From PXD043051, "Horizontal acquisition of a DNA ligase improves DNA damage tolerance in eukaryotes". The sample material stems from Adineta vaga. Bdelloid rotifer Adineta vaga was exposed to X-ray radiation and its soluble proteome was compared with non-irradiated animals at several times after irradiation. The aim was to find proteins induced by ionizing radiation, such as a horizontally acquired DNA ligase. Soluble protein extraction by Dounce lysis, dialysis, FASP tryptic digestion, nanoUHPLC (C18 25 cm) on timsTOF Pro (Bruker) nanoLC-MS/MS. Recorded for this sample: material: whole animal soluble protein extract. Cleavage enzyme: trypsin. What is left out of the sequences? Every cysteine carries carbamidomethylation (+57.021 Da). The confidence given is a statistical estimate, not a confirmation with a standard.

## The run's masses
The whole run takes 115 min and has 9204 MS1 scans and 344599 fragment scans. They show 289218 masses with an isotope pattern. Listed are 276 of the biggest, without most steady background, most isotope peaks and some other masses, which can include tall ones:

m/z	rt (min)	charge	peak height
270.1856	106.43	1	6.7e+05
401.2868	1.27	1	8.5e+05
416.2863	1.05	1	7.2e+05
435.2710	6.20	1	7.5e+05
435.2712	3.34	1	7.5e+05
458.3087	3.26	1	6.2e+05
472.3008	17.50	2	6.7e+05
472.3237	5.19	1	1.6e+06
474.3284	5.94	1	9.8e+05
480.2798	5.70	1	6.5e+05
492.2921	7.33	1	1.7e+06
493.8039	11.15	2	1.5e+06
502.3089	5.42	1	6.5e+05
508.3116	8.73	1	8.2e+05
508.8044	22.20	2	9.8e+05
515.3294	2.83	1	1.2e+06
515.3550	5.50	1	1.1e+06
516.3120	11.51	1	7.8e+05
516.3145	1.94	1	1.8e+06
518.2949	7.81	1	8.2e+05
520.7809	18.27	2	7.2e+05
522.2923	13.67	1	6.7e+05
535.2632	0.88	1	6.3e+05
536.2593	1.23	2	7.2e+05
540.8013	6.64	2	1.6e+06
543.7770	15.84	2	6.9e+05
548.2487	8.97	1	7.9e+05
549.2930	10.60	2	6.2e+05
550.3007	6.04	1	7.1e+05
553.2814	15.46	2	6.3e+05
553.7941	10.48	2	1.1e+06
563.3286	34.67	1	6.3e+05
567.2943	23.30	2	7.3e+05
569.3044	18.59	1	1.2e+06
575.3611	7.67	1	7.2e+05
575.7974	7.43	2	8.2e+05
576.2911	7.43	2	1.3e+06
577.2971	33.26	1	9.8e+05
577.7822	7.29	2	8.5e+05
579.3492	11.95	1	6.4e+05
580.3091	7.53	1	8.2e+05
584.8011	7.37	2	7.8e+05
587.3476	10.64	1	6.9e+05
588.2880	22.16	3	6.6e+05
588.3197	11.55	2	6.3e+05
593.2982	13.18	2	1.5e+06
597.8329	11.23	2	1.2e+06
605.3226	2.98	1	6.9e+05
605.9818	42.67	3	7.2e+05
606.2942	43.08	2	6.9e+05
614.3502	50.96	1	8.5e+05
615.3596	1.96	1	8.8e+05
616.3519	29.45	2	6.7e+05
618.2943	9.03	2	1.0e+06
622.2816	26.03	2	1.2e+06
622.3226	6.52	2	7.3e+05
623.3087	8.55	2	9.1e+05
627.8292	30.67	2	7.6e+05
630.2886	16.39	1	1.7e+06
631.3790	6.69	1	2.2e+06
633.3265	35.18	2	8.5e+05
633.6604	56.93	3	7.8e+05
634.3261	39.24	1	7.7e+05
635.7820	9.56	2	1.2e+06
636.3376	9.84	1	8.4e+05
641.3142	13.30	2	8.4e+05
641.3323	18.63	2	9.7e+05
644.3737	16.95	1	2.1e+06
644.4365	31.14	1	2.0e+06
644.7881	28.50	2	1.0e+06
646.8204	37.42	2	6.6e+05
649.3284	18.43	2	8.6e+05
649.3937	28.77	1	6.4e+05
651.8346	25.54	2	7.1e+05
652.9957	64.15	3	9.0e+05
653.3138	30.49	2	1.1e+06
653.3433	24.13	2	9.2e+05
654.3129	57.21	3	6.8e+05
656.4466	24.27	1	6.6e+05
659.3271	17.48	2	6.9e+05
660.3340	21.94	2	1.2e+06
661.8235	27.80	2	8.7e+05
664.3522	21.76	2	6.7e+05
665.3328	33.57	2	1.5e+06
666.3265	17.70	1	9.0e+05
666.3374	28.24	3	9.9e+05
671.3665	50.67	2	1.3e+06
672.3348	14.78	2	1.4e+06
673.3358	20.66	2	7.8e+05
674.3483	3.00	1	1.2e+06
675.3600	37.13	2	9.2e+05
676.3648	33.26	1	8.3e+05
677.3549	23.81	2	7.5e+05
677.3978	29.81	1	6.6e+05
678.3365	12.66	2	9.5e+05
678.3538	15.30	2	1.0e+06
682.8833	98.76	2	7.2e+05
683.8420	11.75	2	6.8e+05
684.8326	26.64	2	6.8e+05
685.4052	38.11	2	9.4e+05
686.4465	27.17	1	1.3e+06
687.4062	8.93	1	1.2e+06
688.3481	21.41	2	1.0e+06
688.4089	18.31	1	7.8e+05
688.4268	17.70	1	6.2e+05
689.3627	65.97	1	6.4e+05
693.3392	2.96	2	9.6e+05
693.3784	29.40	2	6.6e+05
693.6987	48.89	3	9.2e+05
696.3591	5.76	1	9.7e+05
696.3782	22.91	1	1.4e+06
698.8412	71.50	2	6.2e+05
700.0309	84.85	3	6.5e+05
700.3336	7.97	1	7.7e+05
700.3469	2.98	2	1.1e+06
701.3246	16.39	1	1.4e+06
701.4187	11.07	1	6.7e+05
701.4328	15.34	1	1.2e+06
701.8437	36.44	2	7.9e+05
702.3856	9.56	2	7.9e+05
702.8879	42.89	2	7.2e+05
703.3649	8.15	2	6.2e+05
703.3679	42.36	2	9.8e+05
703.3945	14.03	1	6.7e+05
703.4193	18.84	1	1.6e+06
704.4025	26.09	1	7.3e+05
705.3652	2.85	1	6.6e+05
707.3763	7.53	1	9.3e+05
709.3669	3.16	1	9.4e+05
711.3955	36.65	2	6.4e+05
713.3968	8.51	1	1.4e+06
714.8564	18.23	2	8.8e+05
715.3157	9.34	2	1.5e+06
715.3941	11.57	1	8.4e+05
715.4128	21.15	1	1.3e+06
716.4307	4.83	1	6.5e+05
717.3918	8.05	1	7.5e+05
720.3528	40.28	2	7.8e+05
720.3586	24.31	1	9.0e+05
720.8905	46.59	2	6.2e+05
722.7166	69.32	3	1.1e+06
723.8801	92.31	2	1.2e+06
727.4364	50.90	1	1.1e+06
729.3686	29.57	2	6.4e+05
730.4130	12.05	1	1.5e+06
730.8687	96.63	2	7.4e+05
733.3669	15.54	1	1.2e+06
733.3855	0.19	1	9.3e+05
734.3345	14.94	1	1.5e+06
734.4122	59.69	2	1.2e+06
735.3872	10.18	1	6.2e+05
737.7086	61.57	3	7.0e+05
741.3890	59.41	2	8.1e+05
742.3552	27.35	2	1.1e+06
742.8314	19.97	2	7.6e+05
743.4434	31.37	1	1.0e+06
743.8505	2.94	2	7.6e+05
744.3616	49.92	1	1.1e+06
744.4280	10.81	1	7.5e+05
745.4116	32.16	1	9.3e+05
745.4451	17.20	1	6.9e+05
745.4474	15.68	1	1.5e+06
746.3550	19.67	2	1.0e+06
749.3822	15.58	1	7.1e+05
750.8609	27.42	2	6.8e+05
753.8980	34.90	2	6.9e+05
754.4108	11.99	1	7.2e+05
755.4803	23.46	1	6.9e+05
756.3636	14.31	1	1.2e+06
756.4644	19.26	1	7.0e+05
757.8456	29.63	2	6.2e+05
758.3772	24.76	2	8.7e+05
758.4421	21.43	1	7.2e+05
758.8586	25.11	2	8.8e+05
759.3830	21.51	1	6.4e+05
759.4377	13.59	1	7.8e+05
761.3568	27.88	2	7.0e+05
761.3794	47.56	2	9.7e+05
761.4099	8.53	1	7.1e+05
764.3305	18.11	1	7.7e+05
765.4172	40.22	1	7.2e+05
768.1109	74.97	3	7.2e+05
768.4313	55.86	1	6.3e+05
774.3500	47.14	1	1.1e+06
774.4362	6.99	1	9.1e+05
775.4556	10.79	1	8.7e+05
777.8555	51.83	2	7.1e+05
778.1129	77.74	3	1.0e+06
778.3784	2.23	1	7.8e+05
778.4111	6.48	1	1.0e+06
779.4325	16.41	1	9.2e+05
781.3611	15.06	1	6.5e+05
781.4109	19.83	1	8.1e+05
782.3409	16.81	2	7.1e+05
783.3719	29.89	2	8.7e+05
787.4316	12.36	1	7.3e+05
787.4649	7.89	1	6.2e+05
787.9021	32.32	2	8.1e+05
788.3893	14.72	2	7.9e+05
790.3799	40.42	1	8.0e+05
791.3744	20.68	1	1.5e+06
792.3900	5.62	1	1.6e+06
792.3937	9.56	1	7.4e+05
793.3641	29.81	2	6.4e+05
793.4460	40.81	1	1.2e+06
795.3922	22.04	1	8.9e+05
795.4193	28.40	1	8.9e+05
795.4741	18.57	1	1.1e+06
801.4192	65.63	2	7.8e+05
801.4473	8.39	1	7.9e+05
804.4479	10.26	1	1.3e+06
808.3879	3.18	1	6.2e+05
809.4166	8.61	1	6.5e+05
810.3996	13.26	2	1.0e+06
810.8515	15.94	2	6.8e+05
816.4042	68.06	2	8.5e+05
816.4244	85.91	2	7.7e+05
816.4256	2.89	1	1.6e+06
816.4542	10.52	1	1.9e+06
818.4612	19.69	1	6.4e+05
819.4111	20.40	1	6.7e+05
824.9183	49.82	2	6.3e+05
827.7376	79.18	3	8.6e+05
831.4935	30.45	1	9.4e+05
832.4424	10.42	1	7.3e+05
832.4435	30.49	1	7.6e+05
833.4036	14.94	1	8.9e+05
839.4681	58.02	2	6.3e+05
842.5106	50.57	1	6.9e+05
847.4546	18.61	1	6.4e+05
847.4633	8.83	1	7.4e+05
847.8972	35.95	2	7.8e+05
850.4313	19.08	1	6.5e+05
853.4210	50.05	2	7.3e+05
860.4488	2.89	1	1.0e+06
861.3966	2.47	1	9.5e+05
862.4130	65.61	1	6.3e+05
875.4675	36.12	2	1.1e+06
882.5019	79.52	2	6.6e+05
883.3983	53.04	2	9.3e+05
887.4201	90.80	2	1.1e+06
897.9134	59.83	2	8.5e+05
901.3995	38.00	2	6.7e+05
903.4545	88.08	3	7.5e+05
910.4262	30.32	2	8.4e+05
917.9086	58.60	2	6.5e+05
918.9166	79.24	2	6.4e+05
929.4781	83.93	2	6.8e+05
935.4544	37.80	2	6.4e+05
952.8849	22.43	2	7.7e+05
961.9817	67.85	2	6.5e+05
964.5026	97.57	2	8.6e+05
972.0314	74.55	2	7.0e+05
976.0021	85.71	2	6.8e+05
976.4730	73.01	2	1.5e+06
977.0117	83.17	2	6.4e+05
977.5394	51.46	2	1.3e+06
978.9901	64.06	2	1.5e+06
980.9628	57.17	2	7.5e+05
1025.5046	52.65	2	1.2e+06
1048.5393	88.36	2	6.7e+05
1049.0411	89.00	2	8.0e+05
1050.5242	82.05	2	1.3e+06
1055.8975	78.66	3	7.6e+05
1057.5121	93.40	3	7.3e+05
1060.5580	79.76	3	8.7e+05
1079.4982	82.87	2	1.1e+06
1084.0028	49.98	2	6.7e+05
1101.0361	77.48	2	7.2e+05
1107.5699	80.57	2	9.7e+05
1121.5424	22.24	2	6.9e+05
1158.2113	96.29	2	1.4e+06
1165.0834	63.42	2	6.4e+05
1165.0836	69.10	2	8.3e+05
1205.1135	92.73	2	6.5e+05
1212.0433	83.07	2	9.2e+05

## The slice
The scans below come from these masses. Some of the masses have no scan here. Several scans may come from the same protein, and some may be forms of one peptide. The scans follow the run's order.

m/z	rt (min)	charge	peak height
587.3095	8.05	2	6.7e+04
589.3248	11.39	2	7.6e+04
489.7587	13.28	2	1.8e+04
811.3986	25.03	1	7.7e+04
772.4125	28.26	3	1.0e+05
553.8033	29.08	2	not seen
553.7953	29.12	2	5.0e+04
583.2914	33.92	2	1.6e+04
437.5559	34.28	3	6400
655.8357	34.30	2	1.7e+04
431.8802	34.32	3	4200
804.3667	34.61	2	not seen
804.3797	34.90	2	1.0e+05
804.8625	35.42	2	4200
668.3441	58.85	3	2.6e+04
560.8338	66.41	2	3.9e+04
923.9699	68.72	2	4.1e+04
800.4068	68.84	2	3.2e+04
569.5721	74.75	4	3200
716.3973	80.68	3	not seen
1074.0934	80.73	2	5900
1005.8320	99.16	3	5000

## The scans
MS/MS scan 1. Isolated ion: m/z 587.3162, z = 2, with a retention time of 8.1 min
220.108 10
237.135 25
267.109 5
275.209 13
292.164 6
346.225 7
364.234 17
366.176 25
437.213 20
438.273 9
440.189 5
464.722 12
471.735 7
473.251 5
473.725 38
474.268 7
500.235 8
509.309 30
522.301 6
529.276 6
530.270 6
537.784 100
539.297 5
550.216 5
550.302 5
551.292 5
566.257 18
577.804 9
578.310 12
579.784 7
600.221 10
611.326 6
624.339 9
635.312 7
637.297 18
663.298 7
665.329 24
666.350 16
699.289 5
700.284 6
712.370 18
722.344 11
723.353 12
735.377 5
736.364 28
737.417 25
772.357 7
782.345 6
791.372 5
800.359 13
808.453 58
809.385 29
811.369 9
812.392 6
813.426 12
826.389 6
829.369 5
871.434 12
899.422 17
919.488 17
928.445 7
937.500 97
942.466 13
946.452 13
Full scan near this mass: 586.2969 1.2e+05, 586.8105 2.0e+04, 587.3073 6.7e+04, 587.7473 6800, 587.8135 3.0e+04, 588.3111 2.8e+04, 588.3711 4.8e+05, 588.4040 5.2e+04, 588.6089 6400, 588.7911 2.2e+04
Explained peaks:
b2+	237.135
internal-HE	267.109
y2+	275.209
internal-YK	292.164
b3+	366.176
b4+	437.213
y3+	438.273
y4+	509.309
a5+	522.301
y9-NH3++	529.276
y9++	537.784
b5+	550.302
parent-H2O++	578.310
y5+	624.339
b6+	665.329
b7+	736.364
y6+	737.417
y7+	808.453
a8+	871.434
b8+	899.422
y8-H2O+	919.488
y8+	937.500
Ranked matches:
  VHEALDAYKK (99%)

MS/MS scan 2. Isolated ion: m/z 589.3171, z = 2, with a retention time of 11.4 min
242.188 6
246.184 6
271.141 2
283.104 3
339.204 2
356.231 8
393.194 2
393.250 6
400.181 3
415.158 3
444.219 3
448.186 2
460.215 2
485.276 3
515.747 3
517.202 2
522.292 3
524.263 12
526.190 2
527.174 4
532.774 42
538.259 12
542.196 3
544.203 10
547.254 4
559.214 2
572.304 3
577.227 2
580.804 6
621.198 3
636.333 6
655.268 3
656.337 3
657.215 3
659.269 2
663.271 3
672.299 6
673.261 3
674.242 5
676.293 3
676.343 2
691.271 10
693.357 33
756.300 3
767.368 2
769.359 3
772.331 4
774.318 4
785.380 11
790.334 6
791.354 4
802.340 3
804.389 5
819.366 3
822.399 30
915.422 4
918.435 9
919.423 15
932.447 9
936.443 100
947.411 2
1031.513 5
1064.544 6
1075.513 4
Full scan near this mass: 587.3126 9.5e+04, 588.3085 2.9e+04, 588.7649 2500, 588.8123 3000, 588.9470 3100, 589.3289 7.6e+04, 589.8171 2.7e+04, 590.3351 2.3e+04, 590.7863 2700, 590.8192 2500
Explained peaks:
b2+	242.188
y2+	246.184
b3-NH3+	339.204
b3+	356.231
b7++	393.194
y3+	393.250
internal-NEGN	415.158
internal-GNEF	448.186
y8-NH3++	460.215
b4+	485.276
y4+	522.292
y9-NH3++	524.263
y9++	532.774
parent-NH3++	580.804
y5+	636.333
b6+	656.337
y6+	693.357
b7-H2O+	767.368
b7+	785.380
y7-H2O+	804.389
y7+	822.399
b8-NH3+	915.422
y8-H2O+	918.435
y8-NH3+	919.423
b8+	932.447
y8+	936.443
b9+	1031.513
y9+	1064.544
Ranked matches:
  LKNEGNEFVK (99%)

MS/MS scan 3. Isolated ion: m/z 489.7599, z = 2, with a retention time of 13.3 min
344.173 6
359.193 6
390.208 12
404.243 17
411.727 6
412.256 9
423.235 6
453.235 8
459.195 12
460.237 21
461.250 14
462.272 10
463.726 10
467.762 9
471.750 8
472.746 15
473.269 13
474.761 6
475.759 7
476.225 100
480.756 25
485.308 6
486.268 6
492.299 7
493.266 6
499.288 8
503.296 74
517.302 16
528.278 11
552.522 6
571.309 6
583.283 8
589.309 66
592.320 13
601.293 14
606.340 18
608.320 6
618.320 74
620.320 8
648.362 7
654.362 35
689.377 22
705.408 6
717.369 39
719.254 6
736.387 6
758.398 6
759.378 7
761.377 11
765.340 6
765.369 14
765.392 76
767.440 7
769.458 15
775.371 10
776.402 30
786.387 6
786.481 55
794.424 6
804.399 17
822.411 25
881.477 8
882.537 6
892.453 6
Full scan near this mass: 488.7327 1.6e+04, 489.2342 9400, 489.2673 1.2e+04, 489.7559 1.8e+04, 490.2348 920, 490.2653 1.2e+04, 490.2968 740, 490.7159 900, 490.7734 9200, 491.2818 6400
Explained peaks:
b3-NH3+	344.173
b6++	359.193
y3+	390.208
b4-NH3+	459.195
y7++	461.250
b4+	476.225
parent-H2O++	480.756
y4-NH3+	486.268
y4+	503.296
b5-H2O+	571.309
b5+	589.309
y5-NH3+	601.293
y5+	618.320
a6+	689.377
b6+	717.369
y6+	765.392
a7+	776.402
b7-H2O+	786.387
b7+	804.399
Ranked matches:
  GRFDLQSR (99%)

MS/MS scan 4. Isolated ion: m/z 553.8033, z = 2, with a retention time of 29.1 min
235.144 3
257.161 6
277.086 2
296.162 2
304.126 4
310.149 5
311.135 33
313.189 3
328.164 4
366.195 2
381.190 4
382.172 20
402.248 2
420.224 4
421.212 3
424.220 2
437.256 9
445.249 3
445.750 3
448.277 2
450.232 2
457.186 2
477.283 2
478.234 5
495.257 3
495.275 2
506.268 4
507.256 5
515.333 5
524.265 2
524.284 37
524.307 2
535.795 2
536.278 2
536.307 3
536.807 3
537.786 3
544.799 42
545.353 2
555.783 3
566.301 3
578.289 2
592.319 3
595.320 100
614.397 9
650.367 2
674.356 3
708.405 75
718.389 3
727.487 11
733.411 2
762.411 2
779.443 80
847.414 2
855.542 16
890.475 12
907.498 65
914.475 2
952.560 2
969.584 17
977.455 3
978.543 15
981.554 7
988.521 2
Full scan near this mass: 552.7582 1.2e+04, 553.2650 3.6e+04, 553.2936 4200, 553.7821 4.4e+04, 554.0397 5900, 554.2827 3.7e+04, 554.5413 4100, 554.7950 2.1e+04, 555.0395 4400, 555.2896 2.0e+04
Explained peaks:
b3-H2O+	310.149
b3-NH3+	311.135
b3+	328.164
b4-H2O+	381.190
b4-NH3+	382.172
internal-KEY	421.212
y7-H2O++	445.249
y7-H2O++ isotope	445.750
parent-H2O++	544.799
y5+	708.405
y6-NH3+	762.411
y6+	779.443
y7-NH3+	890.475
y7+	907.498
b8-H2O+	914.475
y8+	978.543
Ranked matches:
  QAQAKEYIR (75%)
  something else (25%)

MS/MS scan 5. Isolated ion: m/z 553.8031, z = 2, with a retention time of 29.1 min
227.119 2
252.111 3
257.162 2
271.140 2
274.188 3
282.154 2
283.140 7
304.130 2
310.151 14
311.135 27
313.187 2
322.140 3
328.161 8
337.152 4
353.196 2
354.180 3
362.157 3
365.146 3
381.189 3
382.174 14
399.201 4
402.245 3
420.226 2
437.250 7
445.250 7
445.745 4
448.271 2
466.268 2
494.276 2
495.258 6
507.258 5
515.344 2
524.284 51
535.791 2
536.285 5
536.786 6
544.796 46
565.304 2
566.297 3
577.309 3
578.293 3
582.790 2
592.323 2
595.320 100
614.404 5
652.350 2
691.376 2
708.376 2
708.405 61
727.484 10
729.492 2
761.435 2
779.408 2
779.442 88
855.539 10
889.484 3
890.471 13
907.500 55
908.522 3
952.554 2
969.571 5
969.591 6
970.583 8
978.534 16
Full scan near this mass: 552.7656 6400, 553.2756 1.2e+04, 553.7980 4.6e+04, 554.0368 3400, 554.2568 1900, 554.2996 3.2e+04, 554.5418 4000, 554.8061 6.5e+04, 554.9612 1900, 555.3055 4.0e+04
Explained peaks:
internal-AQA	271.140
b3-H2O+	310.151
b3-NH3+	311.135
b3+	328.161
b4-H2O+	381.189
b4-NH3+	382.174
b4+	399.201
y7-H2O++	445.250
y7-NH3++	445.745
parent-H2O++	544.796
y5-NH3+	691.376
y5+	708.405
y6-H2O+	761.435
y6+	779.442
y7-H2O+	889.484
y7-NH3+	890.471
y7+	907.500
y8+	978.534
Ranked matches:
  QAQAKEYIR (85%)
  something else (15%)

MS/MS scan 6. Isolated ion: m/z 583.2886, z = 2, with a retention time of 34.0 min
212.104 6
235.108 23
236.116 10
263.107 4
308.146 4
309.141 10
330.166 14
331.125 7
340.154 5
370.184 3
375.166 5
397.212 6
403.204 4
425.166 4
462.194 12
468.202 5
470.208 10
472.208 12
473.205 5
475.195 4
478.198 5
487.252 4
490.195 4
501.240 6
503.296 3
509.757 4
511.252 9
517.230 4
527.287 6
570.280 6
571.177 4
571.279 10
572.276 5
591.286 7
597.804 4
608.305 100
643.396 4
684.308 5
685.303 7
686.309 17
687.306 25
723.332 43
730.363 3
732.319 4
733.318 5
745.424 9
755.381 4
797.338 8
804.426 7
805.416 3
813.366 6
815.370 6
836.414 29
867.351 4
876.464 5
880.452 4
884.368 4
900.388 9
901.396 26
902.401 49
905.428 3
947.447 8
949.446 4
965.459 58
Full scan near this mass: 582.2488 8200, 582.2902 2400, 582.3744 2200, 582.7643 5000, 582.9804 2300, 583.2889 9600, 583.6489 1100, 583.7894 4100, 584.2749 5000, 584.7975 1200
Explained peaks:
b3+	330.166
internal-PNY	375.166
y3+	397.212
internal-DPNY	490.195
y4+	511.252
y5+	608.305
y6+	723.332
y7+	836.414
y8-H2O+	947.447
y8+	965.459
Ranked matches:
  SIEIDPNYSK (95%)

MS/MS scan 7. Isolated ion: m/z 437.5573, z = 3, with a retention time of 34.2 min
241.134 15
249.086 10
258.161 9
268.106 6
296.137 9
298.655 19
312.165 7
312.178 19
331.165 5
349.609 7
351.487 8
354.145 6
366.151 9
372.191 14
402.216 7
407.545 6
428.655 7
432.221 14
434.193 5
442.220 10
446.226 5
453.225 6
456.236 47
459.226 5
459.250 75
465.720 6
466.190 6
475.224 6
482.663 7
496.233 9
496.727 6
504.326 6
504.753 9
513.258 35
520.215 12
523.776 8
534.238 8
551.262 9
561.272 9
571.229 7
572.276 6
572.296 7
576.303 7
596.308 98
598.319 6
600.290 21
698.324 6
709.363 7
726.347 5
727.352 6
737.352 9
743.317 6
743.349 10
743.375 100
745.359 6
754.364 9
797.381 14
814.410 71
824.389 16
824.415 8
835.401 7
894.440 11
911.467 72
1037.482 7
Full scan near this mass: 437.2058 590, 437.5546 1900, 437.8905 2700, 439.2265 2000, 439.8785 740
Explained peaks:
a2+	258.161
y4++	298.655
y2+	312.178
y5++	372.191
y3-NH3+	442.220
internal-PAFH	453.225
y7++	456.236
y3+	459.250
y8++	513.258
b5-NH3+	551.262
y4+	596.308
internal-PAFHF	600.290
b6-NH3+	698.324
y5-NH3+	726.347
internal-PAFHFH	737.352
y5+	743.375
y6-NH3+	797.381
y6+	814.410
b7-NH3+	835.401
y7-NH3+	894.440
y7+	911.467
Ranked matches:
  WVNPAFHFHR (99%)

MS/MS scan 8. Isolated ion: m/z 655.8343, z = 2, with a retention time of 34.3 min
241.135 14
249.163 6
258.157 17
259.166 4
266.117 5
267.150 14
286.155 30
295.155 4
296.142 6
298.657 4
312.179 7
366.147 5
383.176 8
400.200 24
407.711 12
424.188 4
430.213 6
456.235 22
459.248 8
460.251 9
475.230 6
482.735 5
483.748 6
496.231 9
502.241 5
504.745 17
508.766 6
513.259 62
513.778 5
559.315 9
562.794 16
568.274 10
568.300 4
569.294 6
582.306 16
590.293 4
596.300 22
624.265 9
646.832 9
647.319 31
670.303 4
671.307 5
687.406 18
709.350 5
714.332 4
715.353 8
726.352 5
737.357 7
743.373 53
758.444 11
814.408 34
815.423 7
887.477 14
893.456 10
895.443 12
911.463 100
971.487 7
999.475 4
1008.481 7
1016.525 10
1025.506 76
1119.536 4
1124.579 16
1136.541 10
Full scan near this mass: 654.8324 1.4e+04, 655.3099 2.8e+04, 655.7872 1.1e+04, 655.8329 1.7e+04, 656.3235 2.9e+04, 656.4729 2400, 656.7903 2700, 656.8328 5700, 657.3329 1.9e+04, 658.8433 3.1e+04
The same neutral mass as scan 7, at another charge and at about the same time. The peaks in common include that scan's y2+, y3+, y4+, y5+, y6+, y7+, y7++ and y8++.
Explained peaks:
a2+	258.157
b2+	286.155
y2-NH3+	295.155
y2+	312.179
b3-NH3+	383.176
b3+	400.200
y6++	407.711
y7++	456.235
y3+	459.248
y8-NH3++	504.745
y8++	513.259
y9++	562.794
y4+	596.300
parent-H2O++	646.832
parent-NH3++	647.319
b6+	715.353
y5-NH3+	726.352
y5+	743.373
y6+	814.408
y7+	911.463
a8+	971.487
b8+	999.475
y8-NH3+	1008.481
y8+	1025.506
b9-NH3+	1119.536
y9+	1124.579
b9+	1136.541
Ranked matches:
  WVNPAFHFHR (99%)

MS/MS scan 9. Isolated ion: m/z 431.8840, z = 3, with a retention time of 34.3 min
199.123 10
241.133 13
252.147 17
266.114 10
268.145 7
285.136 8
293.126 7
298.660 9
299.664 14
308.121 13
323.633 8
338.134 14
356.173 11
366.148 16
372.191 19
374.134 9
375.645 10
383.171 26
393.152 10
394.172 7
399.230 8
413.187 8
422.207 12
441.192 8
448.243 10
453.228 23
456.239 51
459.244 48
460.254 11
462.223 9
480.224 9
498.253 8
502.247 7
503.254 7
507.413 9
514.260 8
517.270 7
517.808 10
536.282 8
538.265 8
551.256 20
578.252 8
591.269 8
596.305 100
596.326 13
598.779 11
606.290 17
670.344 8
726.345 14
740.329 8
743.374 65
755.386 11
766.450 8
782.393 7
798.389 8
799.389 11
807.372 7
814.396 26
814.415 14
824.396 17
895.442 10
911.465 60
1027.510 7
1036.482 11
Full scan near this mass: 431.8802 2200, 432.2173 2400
Relative to scan 7, this peptide measures about 17.02 Da lighter. Recurring here: scan 7's y3+, y4+, y4++, y5+, y5++, y6+, y7+ and y7++.
Explained peaks:
internal-N[-17.0265]PA	266.114
b2-H2O+	268.145
internal-FH	285.136
y4++	298.660
internal-AFH	356.173
b3-NH3+	366.148
y5++	372.191
b3+	383.171
internal-PAFH	453.228
y7++	456.239
y3+	459.244
b4+	480.224
b5+	551.256
y4+	596.305
y5-NH3+	726.345
y5+	743.374
y6+	814.415
y7+	911.465
Ranked matches:
  WVN[-17.0265]PAFHFHR (70%)
  something else (30%)

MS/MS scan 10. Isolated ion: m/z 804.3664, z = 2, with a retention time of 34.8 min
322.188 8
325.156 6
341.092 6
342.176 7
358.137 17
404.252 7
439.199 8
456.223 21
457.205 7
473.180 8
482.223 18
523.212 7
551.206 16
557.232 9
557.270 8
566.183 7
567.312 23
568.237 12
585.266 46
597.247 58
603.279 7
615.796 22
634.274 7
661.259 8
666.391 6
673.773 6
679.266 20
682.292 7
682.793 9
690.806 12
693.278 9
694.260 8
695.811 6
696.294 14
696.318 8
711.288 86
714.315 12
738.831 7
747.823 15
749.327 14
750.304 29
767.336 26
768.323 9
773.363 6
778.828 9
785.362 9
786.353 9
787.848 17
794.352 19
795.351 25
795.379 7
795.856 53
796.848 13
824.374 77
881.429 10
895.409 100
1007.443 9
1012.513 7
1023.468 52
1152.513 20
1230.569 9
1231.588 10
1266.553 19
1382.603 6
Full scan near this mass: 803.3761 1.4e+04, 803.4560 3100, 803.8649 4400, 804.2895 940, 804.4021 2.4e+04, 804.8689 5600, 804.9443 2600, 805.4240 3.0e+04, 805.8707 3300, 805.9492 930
Explained peaks:
y2+	322.188
b3-NH3+	325.156
b3+	342.176
internal-NNE	358.137
b4-NH3+	439.199
b4+	456.223
y3+	482.223
a5+	557.270
b5-NH3+	568.237
b5+	585.266
y4+	597.247
y11-NH3++	682.292
y11-NH3++ isotope	682.793
y11++	690.806
y5-H2O+	693.278
y5-NH3+	694.260
b6-NH3+	696.294
y5+	711.288
y12-H2O++	738.831
y12++	747.823
b7-NH3+	767.336
parent-H2O++	795.351
parent-NH3++	795.856
y6+	824.374
y7+	895.409
y8+	1023.468
y9+	1152.513
y10+	1266.553
Ranked matches:
  LNNNEQALNDCFR (99%)

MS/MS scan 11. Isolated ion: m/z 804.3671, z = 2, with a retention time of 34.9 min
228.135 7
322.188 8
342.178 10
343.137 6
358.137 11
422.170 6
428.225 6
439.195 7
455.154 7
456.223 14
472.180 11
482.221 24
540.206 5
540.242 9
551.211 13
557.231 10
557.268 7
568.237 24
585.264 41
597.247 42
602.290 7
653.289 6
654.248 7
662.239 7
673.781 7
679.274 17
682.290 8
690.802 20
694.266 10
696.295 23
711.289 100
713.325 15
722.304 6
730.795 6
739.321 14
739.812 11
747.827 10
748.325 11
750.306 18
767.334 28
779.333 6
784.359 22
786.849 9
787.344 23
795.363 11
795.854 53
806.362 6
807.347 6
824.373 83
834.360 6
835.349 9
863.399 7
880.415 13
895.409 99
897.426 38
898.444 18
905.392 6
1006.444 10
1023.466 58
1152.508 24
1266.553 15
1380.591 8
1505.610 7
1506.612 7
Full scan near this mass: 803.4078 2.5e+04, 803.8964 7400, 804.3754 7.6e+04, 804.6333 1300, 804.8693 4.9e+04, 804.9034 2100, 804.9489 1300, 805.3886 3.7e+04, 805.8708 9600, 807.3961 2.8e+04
The same precursor as scan 10 and at about the same time. The peaks in common include scan 10's y5+, y6+, y7+, y8+, y9+, y10+, y11++ and y12++.
Explained peaks:
b2+	228.135
y2+	322.188
b3+	342.178
internal-NNN	343.137
internal-NNE	358.137
a4+	428.225
b4-NH3+	439.195
b4+	456.223
internal-NNNE	472.180
y3+	482.221
a5+	557.268
b5-NH3+	568.237
b5+	585.264
y4+	597.247
y11-NH3++	682.290
y11++	690.802
y5-NH3+	694.266
b6-NH3+	696.295
y5+	711.289
b6+	713.325
y12++	747.827
y12++ isotope	748.325
b7-NH3+	767.334
b7+	784.359
parent-H2O++	795.363
parent-NH3++	795.854
y6-H2O+	806.362
y6-NH3+	807.347
y6+	824.373
b8-NH3+	880.415
y7+	895.409
y8-NH3+	1006.444
y8+	1023.466
y9+	1152.508
y10+	1266.553
y11+	1380.591
Ranked matches:
  LNNNEQALNDCFR (99%)

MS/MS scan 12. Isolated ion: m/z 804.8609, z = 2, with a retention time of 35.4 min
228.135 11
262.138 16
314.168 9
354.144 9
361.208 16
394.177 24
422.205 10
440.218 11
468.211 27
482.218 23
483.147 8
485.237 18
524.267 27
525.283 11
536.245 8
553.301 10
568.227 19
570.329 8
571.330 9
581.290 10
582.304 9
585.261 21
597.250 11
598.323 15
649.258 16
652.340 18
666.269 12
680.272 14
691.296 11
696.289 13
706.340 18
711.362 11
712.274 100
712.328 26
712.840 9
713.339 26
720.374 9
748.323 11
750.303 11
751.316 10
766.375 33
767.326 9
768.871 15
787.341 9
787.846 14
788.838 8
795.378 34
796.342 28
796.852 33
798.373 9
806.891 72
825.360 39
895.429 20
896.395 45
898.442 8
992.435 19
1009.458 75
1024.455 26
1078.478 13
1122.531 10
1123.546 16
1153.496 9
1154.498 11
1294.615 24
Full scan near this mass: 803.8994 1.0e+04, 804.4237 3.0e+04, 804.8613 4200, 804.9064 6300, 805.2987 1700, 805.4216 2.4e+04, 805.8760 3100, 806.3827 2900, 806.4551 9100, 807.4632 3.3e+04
Relative to scan 11, the neutral mass is about 0.99 Da heavier. Shared peaks include that scan's b2+, b5+, y3+ and y4+. Moved by the same mass: that scan's y5+ to 712.274, y6+ to 825.360, y7+ to 896.395, y8+ to 1024.455, y9+ to 1153.496.
Explained peaks:
b2+	228.135
y3+	482.218
b5+	585.261
y4+	597.250
y11++	691.296
b6-NH3+	696.289
y5+	712.274
y12++	748.323
b7-NH3+	767.326
parent-NH3++	796.342
y6+	825.360
y7+	896.395
y8+	1024.455
y9+	1153.496
y9+ isotope	1154.498
Ranked matches:
  LNNNEQALN[+0.9840]DCFR (99%)

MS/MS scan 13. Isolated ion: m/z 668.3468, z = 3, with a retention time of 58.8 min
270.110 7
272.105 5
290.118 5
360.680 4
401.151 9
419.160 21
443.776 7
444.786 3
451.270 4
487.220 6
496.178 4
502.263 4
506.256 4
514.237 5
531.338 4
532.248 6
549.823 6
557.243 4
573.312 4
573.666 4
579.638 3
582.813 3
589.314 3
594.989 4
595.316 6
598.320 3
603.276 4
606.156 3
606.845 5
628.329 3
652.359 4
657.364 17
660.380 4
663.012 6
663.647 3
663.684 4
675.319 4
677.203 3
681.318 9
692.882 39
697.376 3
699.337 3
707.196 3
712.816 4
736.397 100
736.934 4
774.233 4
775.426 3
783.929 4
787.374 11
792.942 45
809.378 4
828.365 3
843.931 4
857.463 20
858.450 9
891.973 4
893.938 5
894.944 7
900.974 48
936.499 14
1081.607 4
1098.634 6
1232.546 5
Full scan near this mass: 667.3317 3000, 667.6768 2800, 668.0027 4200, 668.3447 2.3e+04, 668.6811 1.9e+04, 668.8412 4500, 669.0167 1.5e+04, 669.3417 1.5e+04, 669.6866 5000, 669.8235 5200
Explained peaks:
b3-H2O+	272.105
b3+	290.118
b4-H2O+	401.151
b4+	419.160
y7++	443.776
b5-H2O+	514.237
y4+	531.338
b5+	532.248
y11++	657.364
y5+	660.380
y12++	692.882
y13++	736.397
y14-H2O++	783.929
y14++	792.942
y15++	857.463
y16-H2O++	891.973
y16++	900.974
y17++	936.499
Ranked matches:
  MASEISASNPELLESLRR (99%)

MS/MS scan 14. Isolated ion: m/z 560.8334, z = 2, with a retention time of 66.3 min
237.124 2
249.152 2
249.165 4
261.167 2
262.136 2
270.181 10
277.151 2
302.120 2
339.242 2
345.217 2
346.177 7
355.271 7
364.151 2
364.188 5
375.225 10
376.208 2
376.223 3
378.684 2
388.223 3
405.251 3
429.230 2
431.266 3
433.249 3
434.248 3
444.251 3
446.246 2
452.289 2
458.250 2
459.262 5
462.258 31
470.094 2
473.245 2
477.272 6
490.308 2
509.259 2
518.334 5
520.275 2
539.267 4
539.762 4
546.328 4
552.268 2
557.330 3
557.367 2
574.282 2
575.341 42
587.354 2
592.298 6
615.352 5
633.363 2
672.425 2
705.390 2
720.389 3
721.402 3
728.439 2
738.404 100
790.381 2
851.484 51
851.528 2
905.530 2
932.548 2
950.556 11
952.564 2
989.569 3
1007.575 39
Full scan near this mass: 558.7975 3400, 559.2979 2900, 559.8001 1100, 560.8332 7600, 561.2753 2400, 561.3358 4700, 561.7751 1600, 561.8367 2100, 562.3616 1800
Explained peaks:
y2+	262.136
b3+	270.181
internal-YLS-H2O	346.177
internal-YLS	364.188
y3+	375.225
internal-VIY	376.223
y4-H2O+	444.251
y4+	462.258
internal-IYLS	477.272
a5+	518.334
b5+	546.328
y5-H2O+	557.330
y5+	575.341
y6-H2O+	720.389
b7-H2O+	728.439
y6+	738.404
y7+	851.484
y8-H2O+	932.548
y8+	950.556
y9-H2O+	989.569
y9+	1007.575
Ranked matches:
  LGVIYLSLDK (99%)

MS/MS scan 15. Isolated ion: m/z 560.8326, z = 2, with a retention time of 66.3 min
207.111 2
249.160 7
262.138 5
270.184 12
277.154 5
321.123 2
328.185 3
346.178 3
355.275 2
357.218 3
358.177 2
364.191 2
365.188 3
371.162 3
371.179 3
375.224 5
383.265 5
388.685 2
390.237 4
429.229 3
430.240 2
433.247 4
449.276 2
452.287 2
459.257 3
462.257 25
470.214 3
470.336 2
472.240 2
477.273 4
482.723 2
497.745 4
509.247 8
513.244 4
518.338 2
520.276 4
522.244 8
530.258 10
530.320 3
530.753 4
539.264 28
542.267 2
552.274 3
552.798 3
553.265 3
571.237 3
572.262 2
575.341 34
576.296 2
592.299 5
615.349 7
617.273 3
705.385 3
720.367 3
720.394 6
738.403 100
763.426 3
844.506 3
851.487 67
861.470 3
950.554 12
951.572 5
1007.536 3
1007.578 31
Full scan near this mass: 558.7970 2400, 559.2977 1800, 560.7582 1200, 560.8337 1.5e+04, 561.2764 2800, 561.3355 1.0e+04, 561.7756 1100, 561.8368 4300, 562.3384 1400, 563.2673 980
The same precursor as scan 14 and at about the same time. Recurring here: scan 14's y2+, y3+, y4+, y5+, y6+, y7+, y8+ and y9+.
Explained peaks:
internal-IY-CO	249.160
y2+	262.138
b3+	270.184
internal-IY	277.154
y3+	375.224
b4+	383.265
internal-IYL	390.237
internal-GVIY	433.247
y4+	462.257
internal-IYLS	477.273
y5+	575.341
y6-H2O+	720.394
y6+	738.403
y7+	851.487
y8+	950.554
y9+	1007.578
Ranked matches:
  LGVIYLSLDK (99%)

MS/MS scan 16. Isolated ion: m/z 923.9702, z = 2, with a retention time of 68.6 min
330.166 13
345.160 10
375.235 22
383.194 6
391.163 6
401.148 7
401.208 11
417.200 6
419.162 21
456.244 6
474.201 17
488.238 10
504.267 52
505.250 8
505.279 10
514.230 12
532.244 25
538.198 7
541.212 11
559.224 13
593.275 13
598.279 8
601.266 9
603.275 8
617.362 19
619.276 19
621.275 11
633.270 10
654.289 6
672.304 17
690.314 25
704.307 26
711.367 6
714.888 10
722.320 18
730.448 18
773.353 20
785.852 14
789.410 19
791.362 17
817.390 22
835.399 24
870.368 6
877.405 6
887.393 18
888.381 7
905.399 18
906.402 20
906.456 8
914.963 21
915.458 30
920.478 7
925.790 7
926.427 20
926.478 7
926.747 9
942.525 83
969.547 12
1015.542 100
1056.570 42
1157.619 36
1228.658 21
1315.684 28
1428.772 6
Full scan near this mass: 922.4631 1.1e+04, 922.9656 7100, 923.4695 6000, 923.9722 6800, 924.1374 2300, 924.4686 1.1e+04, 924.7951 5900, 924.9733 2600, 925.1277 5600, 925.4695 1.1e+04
Relative to scan 13, this peptide measures about 156.09 Da lighter. Recurring here: scan 13's b4+ and b5+. Shifted by that mass, divided by the ion's charge: scan 13's y4+ to 375.235 (y3+ here), y14++ to 714.888 (y13++ here).
Explained peaks:
internal-SEI	330.166
y3+	375.235
a4+	391.163
b4-H2O+	401.148
internal-SEIS	417.200
b4+	419.162
b5-H2O+	514.230
b5+	532.244
b6-H2O+	601.266
y5+	617.362
b6+	619.276
b7-H2O+	672.304
b7+	690.314
y13++	714.888
y6+	730.448
parent-H2O++	914.963
parent-NH3++	915.458
y10+	1157.619
y11+	1228.658
y12+	1315.684
y13+	1428.772
Ranked matches:
  MASEISASNPELLESLR (90%)

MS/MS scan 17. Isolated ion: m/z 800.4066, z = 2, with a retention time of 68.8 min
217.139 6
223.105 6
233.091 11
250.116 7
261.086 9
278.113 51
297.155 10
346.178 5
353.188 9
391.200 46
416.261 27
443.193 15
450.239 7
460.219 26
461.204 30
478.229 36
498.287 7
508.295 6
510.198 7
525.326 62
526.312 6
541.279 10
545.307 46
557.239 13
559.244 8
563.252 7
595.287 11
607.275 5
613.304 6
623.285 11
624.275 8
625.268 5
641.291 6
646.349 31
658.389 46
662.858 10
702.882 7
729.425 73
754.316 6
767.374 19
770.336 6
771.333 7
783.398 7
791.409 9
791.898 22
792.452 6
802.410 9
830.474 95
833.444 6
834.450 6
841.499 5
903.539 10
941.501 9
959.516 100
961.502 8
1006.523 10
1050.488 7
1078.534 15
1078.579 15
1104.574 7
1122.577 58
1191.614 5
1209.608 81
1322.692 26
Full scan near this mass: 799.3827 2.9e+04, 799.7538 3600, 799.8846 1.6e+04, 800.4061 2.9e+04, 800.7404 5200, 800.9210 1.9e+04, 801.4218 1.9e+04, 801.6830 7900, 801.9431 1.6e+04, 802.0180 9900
Explained peaks:
a2+	250.116
b2-NH3+	261.086
b2+	278.113
b3+	391.200
y3+	416.261
b4-H2O+	460.219
b4-NH3+	461.204
b4+	478.229
y4+	545.307
b5-H2O+	623.285
b5+	641.291
y5+	658.389
y6+	729.425
b6+	770.336
y7+	830.474
y8-H2O+	941.501
y8+	959.516
y9-H2O+	1104.574
y9+	1122.577
y10+	1209.608
y11+	1322.692
Ranked matches:
  YNLSYETALEQLR (99%)

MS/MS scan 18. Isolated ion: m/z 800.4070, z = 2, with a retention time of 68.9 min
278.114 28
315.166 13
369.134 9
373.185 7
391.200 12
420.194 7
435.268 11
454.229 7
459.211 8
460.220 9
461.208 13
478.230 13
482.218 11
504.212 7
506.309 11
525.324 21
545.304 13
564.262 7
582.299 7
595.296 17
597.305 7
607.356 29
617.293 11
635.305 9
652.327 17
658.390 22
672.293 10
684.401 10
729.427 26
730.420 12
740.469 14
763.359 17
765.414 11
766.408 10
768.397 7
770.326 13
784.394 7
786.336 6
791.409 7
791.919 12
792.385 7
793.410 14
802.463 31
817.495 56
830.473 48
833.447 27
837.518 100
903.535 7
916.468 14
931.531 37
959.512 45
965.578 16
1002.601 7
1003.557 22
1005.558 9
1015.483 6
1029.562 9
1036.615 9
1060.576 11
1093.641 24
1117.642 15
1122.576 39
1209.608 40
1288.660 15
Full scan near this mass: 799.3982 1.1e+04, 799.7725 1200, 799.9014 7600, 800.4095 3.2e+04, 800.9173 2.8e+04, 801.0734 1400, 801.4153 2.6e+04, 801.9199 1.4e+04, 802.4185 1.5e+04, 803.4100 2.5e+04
The same precursor as scan 17 and at about the same time. Shared peaks include scan 17's b6+, y4+, y5+, y6+, y7+, y8+, y9+ and y10+.
Explained peaks:
b2+	278.114
internal-NLS	315.166
b3-H2O+	373.185
b3+	391.200
b4-H2O+	460.220
b4-NH3+	461.208
b4+	478.230
y4+	545.304
y5+	658.390
y6+	729.427
b6+	770.326
parent-H2O++	791.409
y7+	830.473
y8+	959.512
y9+	1122.576
y10+	1209.608
Ranked matches:
  YNLSYETALEQLR (99%)
Apparently also in the isolation window: LETYGAQPPIELLR [z=2] - b5+ 564.262, b6+ 635.305, y6+ 740.469, b7+ 763.359, y7+ 837.518, y8+ 965.578, y9+ 1036.615, y10+ 1093.641

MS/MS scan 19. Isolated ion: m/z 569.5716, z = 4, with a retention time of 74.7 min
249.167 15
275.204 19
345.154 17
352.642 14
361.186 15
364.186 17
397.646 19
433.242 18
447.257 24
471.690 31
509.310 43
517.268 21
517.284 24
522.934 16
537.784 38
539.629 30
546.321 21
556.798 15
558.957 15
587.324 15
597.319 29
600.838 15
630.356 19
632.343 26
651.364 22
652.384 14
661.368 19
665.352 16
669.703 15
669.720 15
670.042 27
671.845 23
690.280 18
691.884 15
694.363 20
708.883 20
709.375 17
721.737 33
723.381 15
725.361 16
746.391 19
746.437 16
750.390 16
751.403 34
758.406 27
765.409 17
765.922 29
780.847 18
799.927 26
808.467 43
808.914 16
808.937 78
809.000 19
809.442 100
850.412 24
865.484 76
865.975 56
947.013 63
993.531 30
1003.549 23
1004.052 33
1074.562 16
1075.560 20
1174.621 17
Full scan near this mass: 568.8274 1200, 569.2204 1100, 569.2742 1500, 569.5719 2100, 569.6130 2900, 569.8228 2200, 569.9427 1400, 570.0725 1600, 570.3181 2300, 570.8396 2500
Compared with scan 1, this peptide measures about 1101.64 Da heavier. Recurring here: scan 1's y2+, y4+, y7+ and y9++.
Explained peaks:
y2+	275.204
internal-YLS	364.186
y4+	509.310
y9++	537.784
y14+++	539.629
b5+	546.321
y10++	587.324
y11++	651.364
b12-NH3++	661.368
y12++	708.883
b7+	746.437
y13++	765.409
y14-H2O++	799.927
y7+	808.467
y14++	808.937
y14++ isotope	809.442
y15++	865.484
y16++	947.013
y17++	1003.549
y17++ isotope	1004.052
y9+	1074.562
y9+ isotope	1075.560
Ranked matches:
  LGVIYLSLDKVHEALDAYKK (99%)

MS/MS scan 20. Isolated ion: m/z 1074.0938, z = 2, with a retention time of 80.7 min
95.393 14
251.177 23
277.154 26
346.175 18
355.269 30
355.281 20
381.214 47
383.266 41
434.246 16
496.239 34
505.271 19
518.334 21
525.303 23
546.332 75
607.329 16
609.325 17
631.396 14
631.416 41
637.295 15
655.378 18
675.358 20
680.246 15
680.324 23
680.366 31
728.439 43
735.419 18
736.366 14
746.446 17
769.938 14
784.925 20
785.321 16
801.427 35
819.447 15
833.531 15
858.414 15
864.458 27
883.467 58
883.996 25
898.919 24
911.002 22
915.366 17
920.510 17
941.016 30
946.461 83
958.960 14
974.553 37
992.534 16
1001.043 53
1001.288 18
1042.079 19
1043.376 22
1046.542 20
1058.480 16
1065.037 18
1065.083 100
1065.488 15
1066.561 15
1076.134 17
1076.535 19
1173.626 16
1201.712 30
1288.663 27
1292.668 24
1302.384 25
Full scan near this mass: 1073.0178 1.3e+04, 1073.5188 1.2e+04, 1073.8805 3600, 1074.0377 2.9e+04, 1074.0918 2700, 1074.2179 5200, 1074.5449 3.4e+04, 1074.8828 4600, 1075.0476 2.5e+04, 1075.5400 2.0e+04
Relative to scan 19, the neutral mass is about 128.08 Da lighter. Shared peaks include scan 19's b5+ and b7+. Moved by the same mass, divided by the ion's charge: that scan's y9+ to 946.461 (y8+ here), y15++ to 801.427 (y14++ here).
Explained peaks:
internal-IY	277.154
a4+	355.269
y3+	381.214
b4+	383.266
y4+	496.239
a5+	518.334
b5+	546.332
y5+	609.325
y6+	680.366
b7-H2O+	728.439
y13-NH3++	736.366
b7+	746.446
b14++	769.938
y14++	801.427
b16++	883.996
b17-NH3++	911.002
y8+	946.461
b9+	974.553
b18-NH3++	992.534
b18++	1001.043
parent-H2O++	1065.083
y10+	1173.626
b11+	1201.712
y11+	1288.663
Ranked matches:
  LGVIYLSLDKVHEALDAYK (99%)

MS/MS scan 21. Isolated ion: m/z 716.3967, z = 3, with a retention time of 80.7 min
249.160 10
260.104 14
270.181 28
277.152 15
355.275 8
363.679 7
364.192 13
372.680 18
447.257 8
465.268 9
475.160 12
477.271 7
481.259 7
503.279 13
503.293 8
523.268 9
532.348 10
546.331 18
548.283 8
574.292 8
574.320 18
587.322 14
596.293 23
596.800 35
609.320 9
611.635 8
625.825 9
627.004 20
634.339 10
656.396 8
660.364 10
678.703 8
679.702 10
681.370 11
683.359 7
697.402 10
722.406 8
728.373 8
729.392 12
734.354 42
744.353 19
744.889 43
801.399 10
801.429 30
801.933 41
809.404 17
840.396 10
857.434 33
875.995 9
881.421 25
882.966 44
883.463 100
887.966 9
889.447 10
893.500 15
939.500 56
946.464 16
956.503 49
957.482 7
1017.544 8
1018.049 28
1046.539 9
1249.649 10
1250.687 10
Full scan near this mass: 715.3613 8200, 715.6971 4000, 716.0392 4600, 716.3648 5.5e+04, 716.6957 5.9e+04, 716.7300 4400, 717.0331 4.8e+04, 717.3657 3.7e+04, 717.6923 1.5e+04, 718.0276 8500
The same neutral mass as scan 20, at another charge and at about the same time. Recurring here: scan 20's b5+, y5+, y8+ and y14++.
Explained peaks:
b3+	270.181
y3-NH3+	364.192
internal-IYLS	477.271
y9++	523.268
b5+	546.331
y10++	587.322
y5+	609.320
y18+++	678.703
y13++	744.889
y14++	801.429
y14++ isotope	801.933
y7+	809.404
y15++	882.966
y16++	939.500
y8+	946.464
y18++	1017.544
Ranked matches:
  LGVIYLSLDKVHEALDAYK (99%)
Apparently also in the isolation window: CVLFHSLVPNVFCAGADLK [z=3] - y5+ 503.279, y6+ 574.320, y7+ 734.354, b6+ 744.353, b7+ 857.434, y8+ 881.421, b8+ 956.503

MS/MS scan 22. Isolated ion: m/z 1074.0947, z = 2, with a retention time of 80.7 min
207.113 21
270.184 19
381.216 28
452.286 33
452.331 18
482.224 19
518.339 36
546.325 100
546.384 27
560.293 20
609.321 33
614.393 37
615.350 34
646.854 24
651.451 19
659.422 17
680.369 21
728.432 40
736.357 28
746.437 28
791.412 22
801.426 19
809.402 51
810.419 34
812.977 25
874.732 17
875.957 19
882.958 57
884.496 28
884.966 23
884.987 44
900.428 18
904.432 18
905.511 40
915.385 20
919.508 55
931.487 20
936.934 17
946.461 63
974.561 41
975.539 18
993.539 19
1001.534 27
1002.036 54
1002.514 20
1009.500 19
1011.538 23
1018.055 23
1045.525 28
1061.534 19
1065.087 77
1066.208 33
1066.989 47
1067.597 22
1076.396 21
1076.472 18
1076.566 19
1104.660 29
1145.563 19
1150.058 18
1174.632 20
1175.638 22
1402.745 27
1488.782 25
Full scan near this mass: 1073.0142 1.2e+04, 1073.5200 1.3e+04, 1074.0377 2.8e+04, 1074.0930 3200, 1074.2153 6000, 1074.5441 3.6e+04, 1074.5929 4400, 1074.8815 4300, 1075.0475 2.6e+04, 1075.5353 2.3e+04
Same precursor as scan 20 and at about the same time. Shared peaks include scan 20's b5+, b7+, b9+, y3+, y5+, y6+, y8+ and y14++.
Explained peaks:
b3+	270.184
y3+	381.216
b5+	546.325
y5+	609.321
b6+	659.422
y6+	680.369
b7-H2O+	728.432
b7+	746.437
y14++	801.426
y7+	809.402
y15++	882.958
b17++	919.508
y8+	946.461
b9+	974.561
y9+	1045.525
parent-H2O++	1065.087
y13+	1488.782
Ranked matches:
  LGVIYLSLDKVHEALDAYK (99%)

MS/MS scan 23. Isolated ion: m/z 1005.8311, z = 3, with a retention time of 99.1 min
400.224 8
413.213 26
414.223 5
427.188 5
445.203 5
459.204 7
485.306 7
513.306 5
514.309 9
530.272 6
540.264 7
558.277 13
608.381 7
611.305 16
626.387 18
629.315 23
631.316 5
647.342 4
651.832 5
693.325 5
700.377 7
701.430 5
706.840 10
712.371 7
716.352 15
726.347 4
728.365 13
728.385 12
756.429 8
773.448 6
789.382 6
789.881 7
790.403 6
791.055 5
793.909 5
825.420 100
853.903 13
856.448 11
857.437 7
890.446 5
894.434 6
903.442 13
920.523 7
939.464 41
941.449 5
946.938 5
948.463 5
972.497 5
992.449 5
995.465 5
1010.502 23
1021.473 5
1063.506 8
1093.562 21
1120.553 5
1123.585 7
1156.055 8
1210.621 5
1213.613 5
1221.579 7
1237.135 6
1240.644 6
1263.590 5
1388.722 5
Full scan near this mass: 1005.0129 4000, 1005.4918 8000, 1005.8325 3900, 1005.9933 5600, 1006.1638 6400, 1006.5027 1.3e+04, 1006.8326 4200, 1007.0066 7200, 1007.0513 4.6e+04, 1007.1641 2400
Explained peaks:
y7++	413.213
b4+	459.204
b5-H2O+	540.264
b5+	558.277
b6-H2O+	611.305
b6+	629.315
y5+	631.316
y6+	728.365
b7+	728.385
y7+	825.420
b8+	856.448
y8+	939.464
y9+	1010.502
y10+	1123.585
y11+	1210.621
Ranked matches:
  ESIEVAVQCIETAFEVSLANPPNDLNR (90%)

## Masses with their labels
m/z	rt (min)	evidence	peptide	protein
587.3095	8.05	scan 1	VHEALDAYKK	SGTA homodimerisation domain-containing protein (A0A813MD24)
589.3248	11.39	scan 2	LKNEGNEFVK	a variant or close relative of SGTA homodimerisation domain-containing protein (A0A813MD24)
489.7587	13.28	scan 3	GRFDLQSR	Protein-tyrosine-phosphatase (A0A813N1D9)
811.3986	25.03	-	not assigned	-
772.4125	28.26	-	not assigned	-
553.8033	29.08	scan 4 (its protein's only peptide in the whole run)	QAQAKEYIR (uncertain)	Centrosomal protein POC5 (A0A815H743), if the peptide is right (rests on one peptide)
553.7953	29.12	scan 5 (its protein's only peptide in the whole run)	QAQAKEYIR	Centrosomal protein POC5 (A0A815H743) (rests on one peptide)
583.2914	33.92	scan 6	SIEIDPNYSK	SGTA homodimerisation domain-containing protein (A0A813MD24)
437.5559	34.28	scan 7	WVNPAFHFHR	Protein-tyrosine-phosphatase (A0A813N1D9)
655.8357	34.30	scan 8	WVNPAFHFHR	Protein-tyrosine-phosphatase (A0A813N1D9)
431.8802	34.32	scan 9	WVN[-17.0265]PAFHFHR (uncertain)	Protein-tyrosine-phosphatase (A0A813N1D9), if the peptide is right
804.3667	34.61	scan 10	LNNNEQALNDCFR	SGTA homodimerisation domain-containing protein (A0A813MD24)
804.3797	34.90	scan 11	LNNNEQALNDCFR	SGTA homodimerisation domain-containing protein (A0A813MD24)
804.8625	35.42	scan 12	LNNNEQALN[+0.9840]DCFR	SGTA homodimerisation domain-containing protein (A0A813MD24)
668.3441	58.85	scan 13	MASEISASNPELLESLRR	a variant or close relative of SGTA homodimerisation domain-containing protein (A0A813MD24)
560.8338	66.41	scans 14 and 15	LGVIYLSLDK	SGTA homodimerisation domain-containing protein (A0A813MD24)
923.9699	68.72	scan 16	MASEISASNPELLESLR	a variant or close relative of SGTA homodimerisation domain-containing protein (A0A813MD24)
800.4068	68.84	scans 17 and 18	YNLSYETALEQLR	Protein-tyrosine-phosphatase (A0A813N1D9)
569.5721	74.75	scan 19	LGVIYLSLDKVHEALDAYKK	SGTA homodimerisation domain-containing protein (A0A813MD24)
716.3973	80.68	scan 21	LGVIYLSLDKVHEALDAYK	SGTA homodimerisation domain-containing protein (A0A813MD24)
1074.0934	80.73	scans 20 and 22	LGVIYLSLDKVHEALDAYK	SGTA homodimerisation domain-containing protein (A0A813MD24)
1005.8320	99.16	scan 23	ESIEVAVQCIETAFEVSLANPPNDLNR	SGTA homodimerisation domain-containing protein (A0A813MD24)

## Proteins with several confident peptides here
- Scans 1, 2, 6, 10, 11, 12, 13, 14, 15, 16, 19, 20, 21, 22 and 23: 10 peptides of SGTA homodimerisation domain-containing protein (EDS130_LOCUS119, A0A813MD24, Adineta ricciae) or of its close relatives.
- Scans 3, 7, 8, 17 and 18: 3 peptides of Protein-tyrosine-phosphatase (EDS130_LOCUS1151, A0A813N1D9, Adineta ricciae). These scans cover residues 121-133, 220-227 and 296-305 of its 331 residues. Scan 9 may belong here too.